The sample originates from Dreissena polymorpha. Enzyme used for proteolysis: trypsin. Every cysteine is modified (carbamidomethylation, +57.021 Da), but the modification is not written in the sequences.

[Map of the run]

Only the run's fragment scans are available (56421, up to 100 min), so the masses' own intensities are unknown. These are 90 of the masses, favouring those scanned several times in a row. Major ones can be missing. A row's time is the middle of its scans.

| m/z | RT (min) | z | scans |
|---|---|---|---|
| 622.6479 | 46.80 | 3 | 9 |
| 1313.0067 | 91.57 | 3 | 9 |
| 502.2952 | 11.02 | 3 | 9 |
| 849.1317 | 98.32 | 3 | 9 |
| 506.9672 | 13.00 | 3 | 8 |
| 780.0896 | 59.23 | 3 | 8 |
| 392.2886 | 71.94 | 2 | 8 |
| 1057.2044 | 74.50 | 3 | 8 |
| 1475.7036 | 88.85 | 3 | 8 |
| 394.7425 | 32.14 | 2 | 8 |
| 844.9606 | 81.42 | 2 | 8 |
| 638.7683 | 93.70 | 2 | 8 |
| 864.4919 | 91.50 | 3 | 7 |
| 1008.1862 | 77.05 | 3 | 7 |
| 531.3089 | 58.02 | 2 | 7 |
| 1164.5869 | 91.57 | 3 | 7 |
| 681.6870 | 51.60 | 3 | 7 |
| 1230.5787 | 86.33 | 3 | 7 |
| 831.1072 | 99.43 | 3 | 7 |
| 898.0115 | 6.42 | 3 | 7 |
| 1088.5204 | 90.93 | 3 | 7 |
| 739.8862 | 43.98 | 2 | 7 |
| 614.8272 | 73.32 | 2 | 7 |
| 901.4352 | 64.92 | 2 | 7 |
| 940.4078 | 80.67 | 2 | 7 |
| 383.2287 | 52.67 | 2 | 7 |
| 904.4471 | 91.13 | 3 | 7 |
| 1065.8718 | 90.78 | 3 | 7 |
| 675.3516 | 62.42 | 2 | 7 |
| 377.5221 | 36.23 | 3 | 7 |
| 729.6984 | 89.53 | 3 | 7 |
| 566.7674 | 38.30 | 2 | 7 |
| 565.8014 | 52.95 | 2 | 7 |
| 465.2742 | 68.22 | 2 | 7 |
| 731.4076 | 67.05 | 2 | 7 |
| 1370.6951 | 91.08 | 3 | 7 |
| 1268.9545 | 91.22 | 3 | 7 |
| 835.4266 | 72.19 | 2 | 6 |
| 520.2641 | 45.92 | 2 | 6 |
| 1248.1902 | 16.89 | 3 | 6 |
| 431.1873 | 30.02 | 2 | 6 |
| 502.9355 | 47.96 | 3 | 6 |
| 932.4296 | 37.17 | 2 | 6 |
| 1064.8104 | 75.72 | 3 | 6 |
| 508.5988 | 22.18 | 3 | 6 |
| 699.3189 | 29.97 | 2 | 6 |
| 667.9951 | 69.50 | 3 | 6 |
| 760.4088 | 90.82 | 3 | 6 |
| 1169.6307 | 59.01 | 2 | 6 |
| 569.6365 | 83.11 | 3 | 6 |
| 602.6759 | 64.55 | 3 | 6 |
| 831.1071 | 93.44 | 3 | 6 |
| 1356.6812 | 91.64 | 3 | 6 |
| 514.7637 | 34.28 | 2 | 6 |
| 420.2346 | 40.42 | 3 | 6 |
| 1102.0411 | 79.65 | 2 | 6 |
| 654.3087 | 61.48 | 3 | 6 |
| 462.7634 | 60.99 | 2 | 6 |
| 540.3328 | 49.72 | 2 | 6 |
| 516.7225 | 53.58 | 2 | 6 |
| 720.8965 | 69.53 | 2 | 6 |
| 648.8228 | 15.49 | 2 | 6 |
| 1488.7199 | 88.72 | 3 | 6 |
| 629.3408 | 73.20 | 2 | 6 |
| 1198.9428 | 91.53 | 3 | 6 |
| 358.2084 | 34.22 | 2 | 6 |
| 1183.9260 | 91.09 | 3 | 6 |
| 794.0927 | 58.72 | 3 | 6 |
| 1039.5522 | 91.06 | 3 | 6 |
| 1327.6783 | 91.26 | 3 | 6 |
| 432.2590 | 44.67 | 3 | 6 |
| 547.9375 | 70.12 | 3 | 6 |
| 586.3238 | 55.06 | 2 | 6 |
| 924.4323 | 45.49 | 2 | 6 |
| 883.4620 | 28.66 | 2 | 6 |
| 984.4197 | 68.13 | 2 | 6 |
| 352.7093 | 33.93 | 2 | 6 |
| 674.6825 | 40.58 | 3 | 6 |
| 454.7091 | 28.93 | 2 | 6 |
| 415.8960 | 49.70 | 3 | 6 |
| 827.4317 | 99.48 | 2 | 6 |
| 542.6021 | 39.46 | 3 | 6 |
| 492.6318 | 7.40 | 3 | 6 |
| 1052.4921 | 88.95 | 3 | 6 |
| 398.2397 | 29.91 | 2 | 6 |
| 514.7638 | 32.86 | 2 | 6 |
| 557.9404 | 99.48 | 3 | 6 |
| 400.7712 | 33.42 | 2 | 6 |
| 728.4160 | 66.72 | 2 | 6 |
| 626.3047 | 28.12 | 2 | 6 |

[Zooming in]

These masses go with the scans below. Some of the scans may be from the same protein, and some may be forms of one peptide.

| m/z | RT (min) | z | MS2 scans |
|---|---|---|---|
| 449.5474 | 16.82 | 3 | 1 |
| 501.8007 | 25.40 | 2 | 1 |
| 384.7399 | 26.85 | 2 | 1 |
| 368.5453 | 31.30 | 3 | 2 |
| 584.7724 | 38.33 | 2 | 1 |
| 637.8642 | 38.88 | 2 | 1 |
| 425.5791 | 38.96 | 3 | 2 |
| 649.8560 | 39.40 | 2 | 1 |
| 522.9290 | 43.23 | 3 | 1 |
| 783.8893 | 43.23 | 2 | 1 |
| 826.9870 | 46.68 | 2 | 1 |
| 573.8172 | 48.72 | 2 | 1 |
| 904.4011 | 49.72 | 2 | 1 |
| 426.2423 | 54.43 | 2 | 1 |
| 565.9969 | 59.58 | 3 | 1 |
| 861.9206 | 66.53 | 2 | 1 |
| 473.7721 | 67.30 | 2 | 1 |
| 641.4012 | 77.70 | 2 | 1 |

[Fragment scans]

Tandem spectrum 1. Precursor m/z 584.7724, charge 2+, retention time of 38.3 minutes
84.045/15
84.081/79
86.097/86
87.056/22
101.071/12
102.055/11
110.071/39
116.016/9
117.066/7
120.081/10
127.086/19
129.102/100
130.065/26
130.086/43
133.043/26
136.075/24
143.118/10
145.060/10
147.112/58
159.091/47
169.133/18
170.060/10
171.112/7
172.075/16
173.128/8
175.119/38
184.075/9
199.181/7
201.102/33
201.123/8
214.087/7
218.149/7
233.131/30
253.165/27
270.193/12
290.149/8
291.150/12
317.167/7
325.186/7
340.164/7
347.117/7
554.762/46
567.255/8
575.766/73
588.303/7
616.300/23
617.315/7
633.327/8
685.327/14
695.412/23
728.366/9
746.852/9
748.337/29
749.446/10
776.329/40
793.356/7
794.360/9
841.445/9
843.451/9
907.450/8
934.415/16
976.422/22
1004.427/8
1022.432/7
First choice: unassigned

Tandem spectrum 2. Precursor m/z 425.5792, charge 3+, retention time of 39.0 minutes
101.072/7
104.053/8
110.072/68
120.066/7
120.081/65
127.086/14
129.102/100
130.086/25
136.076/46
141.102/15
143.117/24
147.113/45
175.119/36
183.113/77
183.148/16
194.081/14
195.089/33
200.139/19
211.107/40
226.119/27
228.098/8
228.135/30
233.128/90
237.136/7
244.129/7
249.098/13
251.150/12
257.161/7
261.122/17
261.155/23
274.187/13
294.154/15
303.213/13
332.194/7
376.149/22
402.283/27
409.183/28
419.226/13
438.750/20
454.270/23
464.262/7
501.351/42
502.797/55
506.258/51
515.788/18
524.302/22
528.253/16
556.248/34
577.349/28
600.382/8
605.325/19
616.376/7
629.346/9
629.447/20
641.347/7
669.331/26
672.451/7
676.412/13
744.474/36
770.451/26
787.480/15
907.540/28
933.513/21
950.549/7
First choice: [Carbamyl]-LNPYDKVVRK
Conf.: tentative, 40%
Competing matches: LNPYDK[Carbamyl]VVRK (doubtful, 30%)
The peaks do not settle the modification site.
Ion assignments (first sequence): 129.102 (a(1)) | 130.086 (y(1)-NH3) | 136.076 (immonium Y) | 147.113 (y(1)) | 303.213 (y(2)) | 376.149 (internal-PYD) | 402.283 (y(3)) | 454.270 (y(7)++) | 501.351 (y(4)) | 502.797 (y(8)++) | 506.258 (internal-YDKV) | 629.447 (y(5)) | 744.474 (y(6)) | 907.540 (y(7))

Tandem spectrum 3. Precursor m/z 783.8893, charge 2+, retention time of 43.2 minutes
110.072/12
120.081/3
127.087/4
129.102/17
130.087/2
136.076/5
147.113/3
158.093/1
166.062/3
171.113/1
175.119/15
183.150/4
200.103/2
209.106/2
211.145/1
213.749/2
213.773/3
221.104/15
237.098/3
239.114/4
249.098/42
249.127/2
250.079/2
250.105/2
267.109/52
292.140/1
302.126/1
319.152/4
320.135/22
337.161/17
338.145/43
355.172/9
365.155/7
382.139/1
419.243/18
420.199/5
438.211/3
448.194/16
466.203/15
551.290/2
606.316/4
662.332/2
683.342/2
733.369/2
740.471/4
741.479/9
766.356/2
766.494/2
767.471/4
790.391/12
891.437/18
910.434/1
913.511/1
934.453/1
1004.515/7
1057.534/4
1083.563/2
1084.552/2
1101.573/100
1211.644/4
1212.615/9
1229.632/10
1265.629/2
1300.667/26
First choice: EHAQPITGAAGDMLR
Conf.: confident, 99%
Ion assignments: 110.072 (immonium H) | 158.093 (y(1)-NH3) | 175.119 (y(1)) | 183.150 (internal-PI-CO) | 200.103 (internal-AQ) | 209.106 (internal-HA) | 211.145 (internal-PI) | 239.114 (a(2)) | 249.098 (b(2)-H2O) | 267.109 (b(2)) | 320.135 (b(3)-H2O) | 337.161 (internal-HAQ) | 338.145 (b(3)) | 419.243 (y(3)) | 438.211 (a(4)) | 448.194 (b(4)-H2O) | 466.203 (b(4)) | 551.290 (y(11)++) | 606.316 (y(12)-H2O++) | 662.332 (y(6)) | 733.369 (y(7)) | 790.391 (y(8)) | 891.437 (y(9)) | 1004.515 (y(10)) | 1083.563 (y(11)-H2O) | 1084.552 (y(11)-NH3) | 1101.573 (y(11)) | 1212.615 (y(12)-NH3) | 1229.632 (y(12)) | 1300.667 (y(13))

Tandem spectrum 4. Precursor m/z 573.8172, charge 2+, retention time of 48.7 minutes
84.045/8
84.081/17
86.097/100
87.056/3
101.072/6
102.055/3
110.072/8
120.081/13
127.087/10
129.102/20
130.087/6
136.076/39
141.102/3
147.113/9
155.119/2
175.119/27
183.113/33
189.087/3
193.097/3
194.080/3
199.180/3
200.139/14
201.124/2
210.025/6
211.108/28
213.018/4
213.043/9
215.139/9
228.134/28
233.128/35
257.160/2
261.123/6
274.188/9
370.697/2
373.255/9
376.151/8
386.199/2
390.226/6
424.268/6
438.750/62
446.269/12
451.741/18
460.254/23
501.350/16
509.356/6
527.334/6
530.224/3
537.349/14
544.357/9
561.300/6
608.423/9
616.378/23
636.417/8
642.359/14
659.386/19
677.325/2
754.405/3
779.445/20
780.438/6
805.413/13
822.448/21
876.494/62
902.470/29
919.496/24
First choice: LNPYDK[Carbamyl]VVR
Conf.: fairly confident, 90%
Ion assignments: 86.097 (immonium L/I) | 87.056 (immonium N) | 136.076 (immonium Y) | 175.119 (y(1)) | 200.139 (a(2)) | 211.108 (b(2)-NH3) | 228.134 (b(2)) | 233.128 (internal-PY-CO) | 257.160 (y(2)-NH3) | 261.123 (internal-PY) | 274.188 (y(2)) | 373.255 (y(3)) | 376.151 (internal-PYD) | 451.741 (y(7)-NH3++) | 460.254 (y(7)++) | 527.334 (y(4)-NH3) | 544.357 (y(4)) | 642.359 (y(5)-NH3) | 659.386 (y(5)) | 805.413 (y(6)-NH3) | 822.448 (y(6)) | 902.470 (y(7)-NH3) | 919.496 (y(7))

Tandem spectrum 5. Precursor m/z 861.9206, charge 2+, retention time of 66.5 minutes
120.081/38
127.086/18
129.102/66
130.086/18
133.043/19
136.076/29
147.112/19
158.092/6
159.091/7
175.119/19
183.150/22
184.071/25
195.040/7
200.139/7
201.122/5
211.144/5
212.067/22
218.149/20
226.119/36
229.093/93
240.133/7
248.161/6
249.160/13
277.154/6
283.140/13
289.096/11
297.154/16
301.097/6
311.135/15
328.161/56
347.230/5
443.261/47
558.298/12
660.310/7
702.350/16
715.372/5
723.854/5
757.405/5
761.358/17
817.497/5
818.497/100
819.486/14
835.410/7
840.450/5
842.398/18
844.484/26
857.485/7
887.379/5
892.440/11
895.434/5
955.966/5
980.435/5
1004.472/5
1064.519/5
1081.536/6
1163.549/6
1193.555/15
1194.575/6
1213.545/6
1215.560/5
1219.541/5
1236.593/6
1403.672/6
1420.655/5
First choice: no reliable match

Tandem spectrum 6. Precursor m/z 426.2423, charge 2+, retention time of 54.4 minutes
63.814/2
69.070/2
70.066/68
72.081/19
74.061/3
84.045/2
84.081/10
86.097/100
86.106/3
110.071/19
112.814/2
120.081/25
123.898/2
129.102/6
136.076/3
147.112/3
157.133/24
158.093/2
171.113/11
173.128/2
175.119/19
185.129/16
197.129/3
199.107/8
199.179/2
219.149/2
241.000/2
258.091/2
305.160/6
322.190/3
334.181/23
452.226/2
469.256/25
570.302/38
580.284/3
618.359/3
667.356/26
First choice: IAPTFFR
Conf.: confident, 99%
Ion assignments: 70.066 (immonium P) | 74.061 (immonium T) | 86.097 (immonium L/I) | 120.081 (immonium F) | 157.133 (a(2)) | 158.093 (y(1)-NH3) | 171.113 (internal-PT-CO) | 175.119 (y(1)) | 185.129 (b(2)) | 199.107 (internal-PT) | 305.160 (y(2)-NH3) | 322.190 (y(2)) | 334.181 (y(5)++) | 452.226 (y(3)-NH3) | 469.256 (y(3)) | 570.302 (y(4)) | 667.356 (y(5))

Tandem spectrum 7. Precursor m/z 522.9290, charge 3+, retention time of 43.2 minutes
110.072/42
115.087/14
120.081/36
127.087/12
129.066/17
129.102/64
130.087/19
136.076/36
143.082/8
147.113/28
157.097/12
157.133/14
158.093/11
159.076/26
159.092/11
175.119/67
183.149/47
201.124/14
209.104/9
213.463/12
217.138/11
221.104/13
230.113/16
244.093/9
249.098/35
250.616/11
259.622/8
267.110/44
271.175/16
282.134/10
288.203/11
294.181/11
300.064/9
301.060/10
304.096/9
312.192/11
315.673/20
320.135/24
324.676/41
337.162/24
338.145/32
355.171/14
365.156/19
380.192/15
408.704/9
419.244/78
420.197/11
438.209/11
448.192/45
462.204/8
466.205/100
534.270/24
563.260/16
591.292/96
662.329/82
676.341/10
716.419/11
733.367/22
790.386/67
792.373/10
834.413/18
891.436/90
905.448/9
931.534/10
Same neutral mass as scan 3, at another charge and at about the same time. The peaks in common include that scan's b(3), b(4), y(1), y(3), y(6), y(7), y(8) and y(9).
First choice: EHAQPITGAAGDMLR
Conf.: confident, 99%
Ion assignments: 110.072 (immonium H) | 115.087 (internal-AA-CO) | 129.066 (internal-GA) | 143.082 (internal-AA) | 158.093 (y(1)-NH3) | 159.076 (internal-TG) | 175.119 (y(1)) | 209.104 (internal-HA) | 230.113 (internal-TGA) | 244.093 (internal-AGD) | 249.098 (b(2)-H2O) | 267.110 (b(2)) | 271.175 (y(2)-NH3) | 282.134 (b(5)++) | 288.203 (y(2)) | 294.181 (internal-PIT-H2O) | 304.096 (internal-GDM) | 312.192 (internal-PIT) | 320.135 (b(3)-H2O) | 337.162 (internal-HAQ) | 338.145 (b(3)) | 380.192 (b(7)-H2O++) | 408.704 (b(8)-H2O++) | 419.244 (y(3)) | 438.209 (a(4)) | 448.192 (b(4)-H2O) | 466.205 (b(4)) | 534.270 (y(4)) | 563.260 (b(5)) | 591.292 (y(5)) | 662.329 (y(6)) | 676.341 (b(6)) | 733.367 (y(7)) | 790.386 (y(8)) | 834.413 (b(8)) | 891.436 (y(9)) | 905.448 (b(9))

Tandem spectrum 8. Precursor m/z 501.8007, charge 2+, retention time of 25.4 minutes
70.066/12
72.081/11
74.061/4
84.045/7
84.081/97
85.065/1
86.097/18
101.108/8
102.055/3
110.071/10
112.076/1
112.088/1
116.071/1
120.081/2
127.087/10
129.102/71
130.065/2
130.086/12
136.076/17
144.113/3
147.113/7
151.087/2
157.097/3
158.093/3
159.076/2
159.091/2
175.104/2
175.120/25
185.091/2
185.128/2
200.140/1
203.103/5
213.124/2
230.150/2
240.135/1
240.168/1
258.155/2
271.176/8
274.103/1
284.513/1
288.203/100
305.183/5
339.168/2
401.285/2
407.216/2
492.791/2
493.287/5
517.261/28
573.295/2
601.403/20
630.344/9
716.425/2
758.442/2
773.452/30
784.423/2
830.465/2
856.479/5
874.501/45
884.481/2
First choice: KTGDTVILR
Conf.: confident, 99%
Ion assignments: 72.081 (immonium V) | 74.061 (immonium T) | 84.081 (immonium K-NH3) | 86.097 (immonium L/I) | 101.108 (a(1)) | 112.088 (immonium R-NH3) | 158.093 (y(1)-NH3) | 159.076 (internal-TG) | 175.120 (y(1)) | 213.124 (b(2)-NH3) | 230.150 (b(2)) | 271.176 (y(2)-NH3) | 274.103 (internal-TGD) | 288.203 (y(2)) | 401.285 (y(3)) | 492.791 (precursor-H2O++) | 493.287 (precursor-NH3++) | 601.403 (y(5)) | 716.425 (y(6)) | 773.452 (y(7)) | 856.479 (y(8)-H2O) | 874.501 (y(8))

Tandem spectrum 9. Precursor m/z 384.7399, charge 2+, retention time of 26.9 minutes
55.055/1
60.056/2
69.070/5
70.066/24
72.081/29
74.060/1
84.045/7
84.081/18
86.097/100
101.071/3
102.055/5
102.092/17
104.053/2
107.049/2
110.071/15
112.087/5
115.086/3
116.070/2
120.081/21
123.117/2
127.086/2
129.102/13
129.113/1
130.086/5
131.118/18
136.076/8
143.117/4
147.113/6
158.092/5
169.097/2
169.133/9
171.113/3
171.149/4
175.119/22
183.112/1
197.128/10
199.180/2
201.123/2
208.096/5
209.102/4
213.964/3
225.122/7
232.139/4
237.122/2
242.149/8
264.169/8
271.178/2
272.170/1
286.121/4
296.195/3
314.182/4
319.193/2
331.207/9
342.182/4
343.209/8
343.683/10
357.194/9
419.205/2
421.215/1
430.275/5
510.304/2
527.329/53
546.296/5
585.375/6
First choice: IQPVVGR
Conf.: confident, 98%
Ion assignments: 70.066 (immonium P) | 72.081 (immonium V) | 84.045 (immonium Q-NH3) | 86.097 (immonium L/I) | 101.071 (immonium Q) | 112.087 (immonium R-NH3) | 129.113 (immonium R) | 158.092 (y(1)-NH3) | 169.133 (internal-PV-CO) | 175.119 (y(1)) | 197.128 (internal-PV) | 225.122 (b(2)-NH3) | 232.139 (y(2)) | 242.149 (b(2)) | 264.169 (y(5)++) | 296.195 (internal-PVV) | 314.182 (y(3)-NH3) | 331.207 (y(3)) | 430.275 (y(4)) | 510.304 (y(5)-NH3) | 527.329 (y(5))

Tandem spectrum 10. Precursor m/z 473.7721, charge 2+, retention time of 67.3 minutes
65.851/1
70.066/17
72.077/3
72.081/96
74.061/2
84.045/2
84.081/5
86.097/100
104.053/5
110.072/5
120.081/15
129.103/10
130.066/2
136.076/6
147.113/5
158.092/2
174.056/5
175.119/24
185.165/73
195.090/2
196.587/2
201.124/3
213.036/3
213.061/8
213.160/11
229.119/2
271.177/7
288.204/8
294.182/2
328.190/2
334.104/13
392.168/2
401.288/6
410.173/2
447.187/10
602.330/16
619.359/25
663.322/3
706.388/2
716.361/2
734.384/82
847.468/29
First choice: VIIEM[Oxidation]GLR
Conf.: tentative, 40%
Ion assignments: 72.081 (immonium V) | 84.045 (immonium E-H2O) | 86.097 (immonium L/I) | 104.053 (immonium M) | 158.092 (y(1)-NH3) | 175.119 (y(1)) | 185.165 (a(2)) | 213.160 (b(2)) | 271.177 (y(2)-NH3) | 288.204 (y(2)) | 447.187 (internal-IEM[Oxidation]G) | 602.330 (b(5)) | 734.384 (y(6)) | 847.468 (y(7))

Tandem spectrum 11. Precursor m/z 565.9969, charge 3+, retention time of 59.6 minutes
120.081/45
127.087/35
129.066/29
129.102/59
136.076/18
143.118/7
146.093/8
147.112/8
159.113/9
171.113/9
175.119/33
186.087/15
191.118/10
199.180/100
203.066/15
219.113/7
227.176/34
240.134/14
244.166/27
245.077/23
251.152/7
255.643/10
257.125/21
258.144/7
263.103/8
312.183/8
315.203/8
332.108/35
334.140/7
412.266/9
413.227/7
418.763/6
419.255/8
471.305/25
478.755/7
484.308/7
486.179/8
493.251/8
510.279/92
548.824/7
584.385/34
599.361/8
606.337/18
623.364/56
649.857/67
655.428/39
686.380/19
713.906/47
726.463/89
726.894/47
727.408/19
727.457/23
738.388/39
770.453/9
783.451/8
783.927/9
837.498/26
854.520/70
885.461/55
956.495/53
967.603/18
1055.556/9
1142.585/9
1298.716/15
First choice: LLK[Carbamyl]SDEIQAALRAPK
Conf.: leaning, 80%
Competing matches: [Carbamyl]-LLKSDEIQAALRAPK (doubtful, 10%)
The peaks do not settle the modification site.
Ion assignments (first sequence): 129.102 (y(1)-H2O) | 147.112 (y(1)) | 199.180 (a(2)) | 203.066 (internal-SD) | 227.176 (b(2)) | 244.166 (y(2)) | 245.077 (internal-DE) | 315.203 (y(3)) | 332.108 (internal-SDE) | 412.266 (internal-AALR) | 413.227 (b(7)-NH3++) | 419.255 (y(8)-NH3++) | 471.305 (y(4)) | 484.308 (y(9)++) | 548.824 (y(10)++) | 584.385 (y(5)) | 606.337 (y(11)++) | 649.857 (y(12)++) | 655.428 (y(6)) | 726.463 (y(7)) | 726.894 (y(13)-NH3++) | 783.451 (y(14)-NH3++) | 837.498 (y(8)-NH3) | 854.520 (y(8)) | 967.603 (y(9)) | 1298.716 (y(12))

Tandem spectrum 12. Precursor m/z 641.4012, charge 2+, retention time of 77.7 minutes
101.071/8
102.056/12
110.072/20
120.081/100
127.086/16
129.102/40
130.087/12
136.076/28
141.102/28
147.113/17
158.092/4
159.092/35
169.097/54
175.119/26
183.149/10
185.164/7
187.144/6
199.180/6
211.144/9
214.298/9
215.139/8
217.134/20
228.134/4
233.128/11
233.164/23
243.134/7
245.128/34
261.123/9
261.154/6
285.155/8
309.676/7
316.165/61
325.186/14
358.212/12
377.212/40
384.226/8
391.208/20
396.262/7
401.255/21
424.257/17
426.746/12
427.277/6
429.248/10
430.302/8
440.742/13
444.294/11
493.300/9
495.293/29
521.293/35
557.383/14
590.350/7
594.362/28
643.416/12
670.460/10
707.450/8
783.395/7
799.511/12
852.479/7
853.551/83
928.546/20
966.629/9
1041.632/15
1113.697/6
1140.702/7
First choice: APFIPINVAVIK
Conf.: confident, 99%
Ion assignments: 120.081 (immonium F) | 129.102 (y(1)-H2O) | 130.087 (y(1)-NH3) | 141.102 (a(2)) | 147.113 (y(1)) | 169.097 (b(2)) | 285.155 (internal-NVA) | 316.165 (b(3)) | 325.186 (internal-PIN) | 358.212 (internal-PFI) | 384.226 (internal-NVAV) | 401.255 (a(4)) | 424.257 (internal-PINV) | 427.277 (y(8)++) | 429.248 (b(4)) | 430.302 (y(4)) | 495.293 (internal-PINVA) | 594.362 (internal-PINVAV) | 643.416 (y(6)) | 853.551 (y(8)) | 966.629 (y(9)) | 1113.697 (y(10))
Probable co-eluting peptide: IRNHPYVIEEILGLVR, 3+, precursor 641.04. Ions: 175.119 (y(1)) | 444.294 (y(4)) | 521.293 (b(4)) | 670.460 (y(6)) | 928.546 (y(8)) | 1041.632 (y(9)) | 1140.702 (y(10))

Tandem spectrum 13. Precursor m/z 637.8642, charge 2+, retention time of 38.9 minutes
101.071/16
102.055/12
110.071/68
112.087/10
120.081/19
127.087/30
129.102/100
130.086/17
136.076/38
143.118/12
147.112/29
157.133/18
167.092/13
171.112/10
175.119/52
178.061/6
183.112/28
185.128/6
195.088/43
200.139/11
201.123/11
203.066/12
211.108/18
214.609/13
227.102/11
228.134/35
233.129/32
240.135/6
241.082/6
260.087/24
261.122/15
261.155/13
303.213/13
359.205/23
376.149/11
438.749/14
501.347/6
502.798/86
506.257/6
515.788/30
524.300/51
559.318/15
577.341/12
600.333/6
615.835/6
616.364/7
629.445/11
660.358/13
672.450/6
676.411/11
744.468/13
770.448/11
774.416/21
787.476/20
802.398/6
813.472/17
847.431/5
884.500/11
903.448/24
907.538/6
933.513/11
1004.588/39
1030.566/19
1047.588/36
Against scan 4, this peptide measures about 128.09 Da heavier. Recurring here: scan 4's b(2). Shifted by that mass: scan 4's y(1) to 303.213 (y(2) here), y(3) to 501.347 (y(4) here), y(4) to 672.450 (y(5) here), y(5) to 787.476 (y(6) here), y(7) to 1047.588 (y(8) here).
First choice: LNPYDK[Carbamyl]VVRK
Conf.: fairly confident, 90%
Ion assignments: 112.087 (immonium R-NH3) | 129.102 (y(1)-H2O) | 130.086 (y(1)-NH3) | 136.076 (immonium Y) | 147.112 (y(1)) | 200.139 (a(2)) | 211.108 (b(2)-NH3) | 228.134 (b(2)) | 303.213 (y(2)) | 376.149 (internal-PYD) | 501.347 (y(4)) | 515.788 (y(8)-NH3++) | 524.300 (y(8)++) | 672.450 (y(5)) | 770.448 (y(6)-NH3) | 787.476 (y(6)) | 933.513 (y(7)-NH3) | 1030.566 (y(8)-NH3) | 1047.588 (y(8))

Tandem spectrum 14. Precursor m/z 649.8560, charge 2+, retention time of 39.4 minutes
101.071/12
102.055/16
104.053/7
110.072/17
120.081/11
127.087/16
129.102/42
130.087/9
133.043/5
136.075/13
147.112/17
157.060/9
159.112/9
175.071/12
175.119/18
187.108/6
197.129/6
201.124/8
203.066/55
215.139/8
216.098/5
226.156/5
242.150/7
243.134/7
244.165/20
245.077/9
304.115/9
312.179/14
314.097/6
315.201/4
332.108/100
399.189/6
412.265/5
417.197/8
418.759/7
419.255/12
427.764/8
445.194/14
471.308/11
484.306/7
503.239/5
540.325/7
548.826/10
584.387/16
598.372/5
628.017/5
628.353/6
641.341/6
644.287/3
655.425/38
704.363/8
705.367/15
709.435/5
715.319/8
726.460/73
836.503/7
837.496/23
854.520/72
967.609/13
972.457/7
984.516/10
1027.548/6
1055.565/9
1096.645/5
First choice: SDEIQAALRAPK
Conf.: confident, 99%
Ion assignments: 101.071 (immonium Q) | 102.055 (immonium E) | 129.102 (y(1)-H2O) | 130.087 (y(1)-NH3) | 147.112 (y(1)) | 175.071 (a(2)) | 203.066 (b(2)) | 215.139 (internal-EI-CO) | 226.156 (y(2)-H2O) | 242.150 (internal-IQ) | 243.134 (internal-EI) | 244.165 (y(2)) | 245.077 (internal-DE) | 304.115 (a(3)) | 314.097 (b(3)-H2O) | 315.201 (y(3)) | 332.108 (b(3)) | 412.265 (internal-AALR) | 417.197 (a(4)) | 419.255 (y(8)-NH3++) | 427.764 (y(8)++) | 445.194 (b(4)) | 471.308 (y(4)) | 484.306 (y(9)++) | 548.826 (y(10)++) | 584.387 (y(5)) | 641.341 (precursor-NH3++) | 644.287 (b(6)) | 655.425 (y(6)) | 709.435 (y(7)-NH3) | 715.319 (b(7)) | 726.460 (y(7)) | 837.496 (y(8)-NH3) | 854.520 (y(8)) | 967.609 (y(9)) | 984.516 (b(9)) | 1096.645 (y(10))

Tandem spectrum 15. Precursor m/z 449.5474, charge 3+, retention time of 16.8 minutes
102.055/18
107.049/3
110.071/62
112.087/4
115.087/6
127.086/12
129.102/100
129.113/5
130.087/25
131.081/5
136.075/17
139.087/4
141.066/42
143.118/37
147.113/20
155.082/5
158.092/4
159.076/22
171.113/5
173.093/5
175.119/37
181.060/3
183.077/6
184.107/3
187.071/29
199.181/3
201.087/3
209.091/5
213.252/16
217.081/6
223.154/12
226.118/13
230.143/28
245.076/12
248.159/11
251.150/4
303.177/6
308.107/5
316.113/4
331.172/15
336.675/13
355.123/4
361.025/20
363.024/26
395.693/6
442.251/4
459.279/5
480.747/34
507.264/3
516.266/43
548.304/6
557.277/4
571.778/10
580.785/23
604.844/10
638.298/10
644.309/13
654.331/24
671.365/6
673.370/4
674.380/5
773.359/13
First choice: ADEAGLESDRQR
Conf.: confident, 99%
Ion assignments: 102.055 (immonium E) | 112.087 (immonium R-NH3) | 129.113 (immonium R) | 158.092 (y(1)-NH3) | 159.076 (a(2)) | 175.119 (y(1)) | 187.071 (b(2)) | 230.143 (y(3)++) | 303.177 (y(2)) | 316.113 (b(3)) | 331.172 (y(5)++) | 395.693 (y(6)++) | 442.251 (y(3)-NH3) | 459.279 (y(3)) | 480.747 (y(8)++) | 507.264 (y(9)-H2O++) | 516.266 (y(9)++) | 557.277 (y(4)-NH3) | 571.778 (y(10)-H2O++) | 580.785 (y(10)++) | 638.298 (y(11)++) | 644.309 (y(5)-NH3) | 773.359 (y(6)-NH3)

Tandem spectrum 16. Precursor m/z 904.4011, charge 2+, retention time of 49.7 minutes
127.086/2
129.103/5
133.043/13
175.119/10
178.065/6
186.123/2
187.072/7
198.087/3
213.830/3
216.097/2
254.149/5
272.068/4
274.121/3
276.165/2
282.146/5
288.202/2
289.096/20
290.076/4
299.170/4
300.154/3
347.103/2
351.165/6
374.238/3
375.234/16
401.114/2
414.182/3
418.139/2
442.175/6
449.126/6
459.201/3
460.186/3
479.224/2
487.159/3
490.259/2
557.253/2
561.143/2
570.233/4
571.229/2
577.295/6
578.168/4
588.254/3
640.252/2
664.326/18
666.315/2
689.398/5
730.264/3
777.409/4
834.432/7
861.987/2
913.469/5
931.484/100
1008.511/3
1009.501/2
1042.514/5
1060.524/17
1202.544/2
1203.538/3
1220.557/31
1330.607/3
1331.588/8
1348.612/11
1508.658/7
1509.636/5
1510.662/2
First choice: EGICQCEPGLSSDSLR
Conf.: confident, 99%
Ion assignments: 133.043 (immonium C(cam)) | 175.119 (y(1)) | 187.072 (b(2)) | 274.121 (internal-IC) | 282.146 (b(3)-H2O) | 288.202 (y(2)) | 289.096 (internal-CQ) | 300.154 (b(3)) | 375.234 (y(3)) | 418.139 (internal-QCE) | 442.175 (b(4)-H2O) | 449.126 (internal-CQC) | 459.201 (internal-GICQ) | 460.186 (b(4)) | 490.259 (y(4)) | 557.253 (internal-PGLSSD) | 570.233 (b(5)-H2O) | 577.295 (y(5)) | 578.168 (internal-CQCE) | 664.326 (y(6)) | 730.264 (b(6)-H2O) | 777.409 (y(7)) | 834.432 (y(8)) | 913.469 (y(9)-H2O) | 931.484 (y(9)) | 1042.514 (y(10)-H2O) | 1060.524 (y(10)) | 1202.544 (y(11)-H2O) | 1203.538 (y(11)-NH3) | 1220.557 (y(11)) | 1330.607 (y(12)-H2O) | 1331.588 (y(12)-NH3) | 1348.612 (y(12)) | 1508.658 (y(13))

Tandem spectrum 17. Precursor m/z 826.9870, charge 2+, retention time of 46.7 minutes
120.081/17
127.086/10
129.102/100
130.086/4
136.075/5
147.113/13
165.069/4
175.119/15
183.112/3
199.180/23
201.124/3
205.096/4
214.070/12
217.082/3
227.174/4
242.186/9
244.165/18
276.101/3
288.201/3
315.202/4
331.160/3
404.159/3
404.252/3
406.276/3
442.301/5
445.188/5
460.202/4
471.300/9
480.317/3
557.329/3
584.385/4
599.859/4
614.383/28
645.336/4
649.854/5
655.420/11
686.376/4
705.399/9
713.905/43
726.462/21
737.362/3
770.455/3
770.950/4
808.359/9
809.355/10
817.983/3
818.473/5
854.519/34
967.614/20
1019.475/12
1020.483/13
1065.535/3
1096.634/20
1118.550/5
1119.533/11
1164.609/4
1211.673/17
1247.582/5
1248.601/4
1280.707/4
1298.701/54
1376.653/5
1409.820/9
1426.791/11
Compared with scan 14, the neutral mass is about 354.26 Da heavier. Shared peaks include scan 14's y(3), y(4), y(5), y(6), y(7), y(8), y(9) and y(10). Shifted by that mass: scan 14's b(2) to 557.329 (b(5) here), b(3) to 686.376 (b(6) here).
First choice: LLKSDEIQAALRAPK
Conf.: confident, 99%
Ion assignments: 129.102 (y(1)-H2O) | 130.086 (y(1)-NH3) | 147.113 (y(1)) | 199.180 (a(2)) | 227.174 (b(2)) | 242.186 (internal-LK) | 244.165 (y(2)) | 315.202 (y(3)) | 331.160 (internal-KSD) | 442.301 (b(4)) | 460.202 (internal-KSDE) | 471.300 (y(4)) | 557.329 (b(5)) | 584.385 (y(5)) | 649.854 (y(12)++) | 655.420 (y(6)) | 686.376 (b(6)) | 705.399 (b(13)++) | 713.905 (y(13)++) | 726.462 (y(7)) | 770.455 (y(14)++) | 770.950 (y(14)++ M+1) | 817.983 (precursor-H2O++) | 818.473 (precursor-NH3++) | 854.519 (y(8)) | 967.614 (y(9)) | 1096.634 (y(10)) | 1211.673 (y(11)) | 1280.707 (y(12)-H2O) | 1298.701 (y(12)) | 1409.820 (b(13)) | 1426.791 (y(13))

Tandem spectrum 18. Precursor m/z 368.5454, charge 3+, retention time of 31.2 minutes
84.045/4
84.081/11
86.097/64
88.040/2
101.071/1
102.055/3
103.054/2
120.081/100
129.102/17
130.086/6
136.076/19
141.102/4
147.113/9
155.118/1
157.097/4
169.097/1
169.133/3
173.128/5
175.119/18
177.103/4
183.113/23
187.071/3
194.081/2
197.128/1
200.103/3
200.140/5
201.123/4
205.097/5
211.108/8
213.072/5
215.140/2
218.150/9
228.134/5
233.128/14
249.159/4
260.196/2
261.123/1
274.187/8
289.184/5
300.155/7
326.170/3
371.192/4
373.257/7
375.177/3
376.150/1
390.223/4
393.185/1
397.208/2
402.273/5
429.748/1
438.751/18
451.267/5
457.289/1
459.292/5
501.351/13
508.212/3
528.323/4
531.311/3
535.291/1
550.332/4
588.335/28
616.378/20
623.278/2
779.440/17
Relative to scan 4, this peptide measures about 43.01 Da lighter. The peaks in common include that scan's b(2), y(1), y(2) and y(3). Moved by the same mass, divided by the ion's charge: scan 4's y(4) to 501.351, y(5) to 616.378, y(6) to 779.440, y(7)++ to 438.751.
First choice: LNPYDKVVR
Conf.: confident, 99%
Ion assignments: 84.081 (immonium K-NH3) | 86.097 (immonium L/I) | 88.040 (immonium D) | 136.076 (immonium Y) | 175.119 (y(1)) | 200.140 (a(2)) | 211.108 (b(2)-NH3) | 228.134 (b(2)) | 274.187 (y(2)) | 373.257 (y(3)) | 376.150 (internal-PYD) | 390.223 (y(6)++) | 429.748 (y(7)-H2O++) | 438.751 (y(7)++) | 501.351 (y(4)) | 616.378 (y(5)) | 779.440 (y(6))

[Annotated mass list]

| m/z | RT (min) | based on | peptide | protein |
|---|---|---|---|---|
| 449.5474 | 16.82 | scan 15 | ADEAGLESDRQR | Uncharacterized protein (A0A9D4ND18) |
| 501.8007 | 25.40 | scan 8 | KTGDTVILR | PDZ domain-containing protein (A0A9D4MK47) |
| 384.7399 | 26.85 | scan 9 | IQPVVGR | Uncharacterized protein (A0A9D4LI85) |
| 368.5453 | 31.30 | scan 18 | LNPYDKVVR | Large ribosomal subunit protein uL4 C-terminal domain-containing protein (A0A9D4QJX5) |
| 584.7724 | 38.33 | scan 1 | no label | - |
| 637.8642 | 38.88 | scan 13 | LNPYDK[Carbamyl]VVRK | Large ribosomal subunit protein uL4 C-terminal domain-containing protein (A0A9D4QJX5) |
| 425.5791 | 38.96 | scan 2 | [Carbamyl]-LNPYDKVVRK (only a guess) | Large ribosomal subunit protein uL4 C-terminal domain-containing protein (A0A9D4QJX5), if the peptide is right |
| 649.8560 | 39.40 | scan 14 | SDEIQAALRAPK | Large ribosomal subunit protein uL4 C-terminal domain-containing protein (A0A9D4QJX5) |
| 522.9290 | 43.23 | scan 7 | EHAQPITGAAGDMLR | PDZ domain-containing protein (A0A9D4MK47) |
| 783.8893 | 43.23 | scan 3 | EHAQPITGAAGDMLR | PDZ domain-containing protein (A0A9D4MK47) |
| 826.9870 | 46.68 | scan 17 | LLKSDEIQAALRAPK | Large ribosomal subunit protein uL4 C-terminal domain-containing protein (A0A9D4QJX5) |
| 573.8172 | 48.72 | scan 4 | LNPYDK[Carbamyl]VVR | Large ribosomal subunit protein uL4 C-terminal domain-containing protein (A0A9D4QJX5) |
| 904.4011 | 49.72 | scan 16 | EGICQCEPGLSSDSLR | Apple domain-containing protein (A0A9D4C9F4) |
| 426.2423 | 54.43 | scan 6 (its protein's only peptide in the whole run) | IAPTFFR | Selenoprotein O (A0A9D4GYD4) (rests on one peptide) |
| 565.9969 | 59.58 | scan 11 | LLK[Carbamyl]SDEIQAALRAPK (site uncertain) | Large ribosomal subunit protein uL4 C-terminal domain-containing protein (A0A9D4QJX5) |
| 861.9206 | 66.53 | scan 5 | no label | - |
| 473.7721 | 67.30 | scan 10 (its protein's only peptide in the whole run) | VIIEM[Oxidation]GLR (only a guess) | ABC transporter domain-containing protein (A0A9D4R8K2), if the peptide is right (rests on one peptide) |
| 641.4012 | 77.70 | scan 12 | APFIPINVAVIK | Uncharacterized protein (A0A9D4LI85) |

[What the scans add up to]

- Scans 3, 7 and 8: 2 peptides of PDZ domain-containing protein (DPMN_000732, A0A9D4MK47). These scans cover residues 90-104 and 300-308 of its 412 residues.
- Scans 4, 11, 13, 14, 17 and 18: 4 peptides of Large ribosomal subunit protein uL4 C-terminal domain-containing protein (DPMN_106586, A0A9D4QJX5). These scans cover residues 290-304 and 326-335 of its 382 residues. Scan 2 may belong here too.
- Scans 9 and 12: 2 peptides of Uncharacterized protein (DPMN_101704, A0A9D4LI85). These scans cover residues 505-516 and 542-548 of its 736 residues.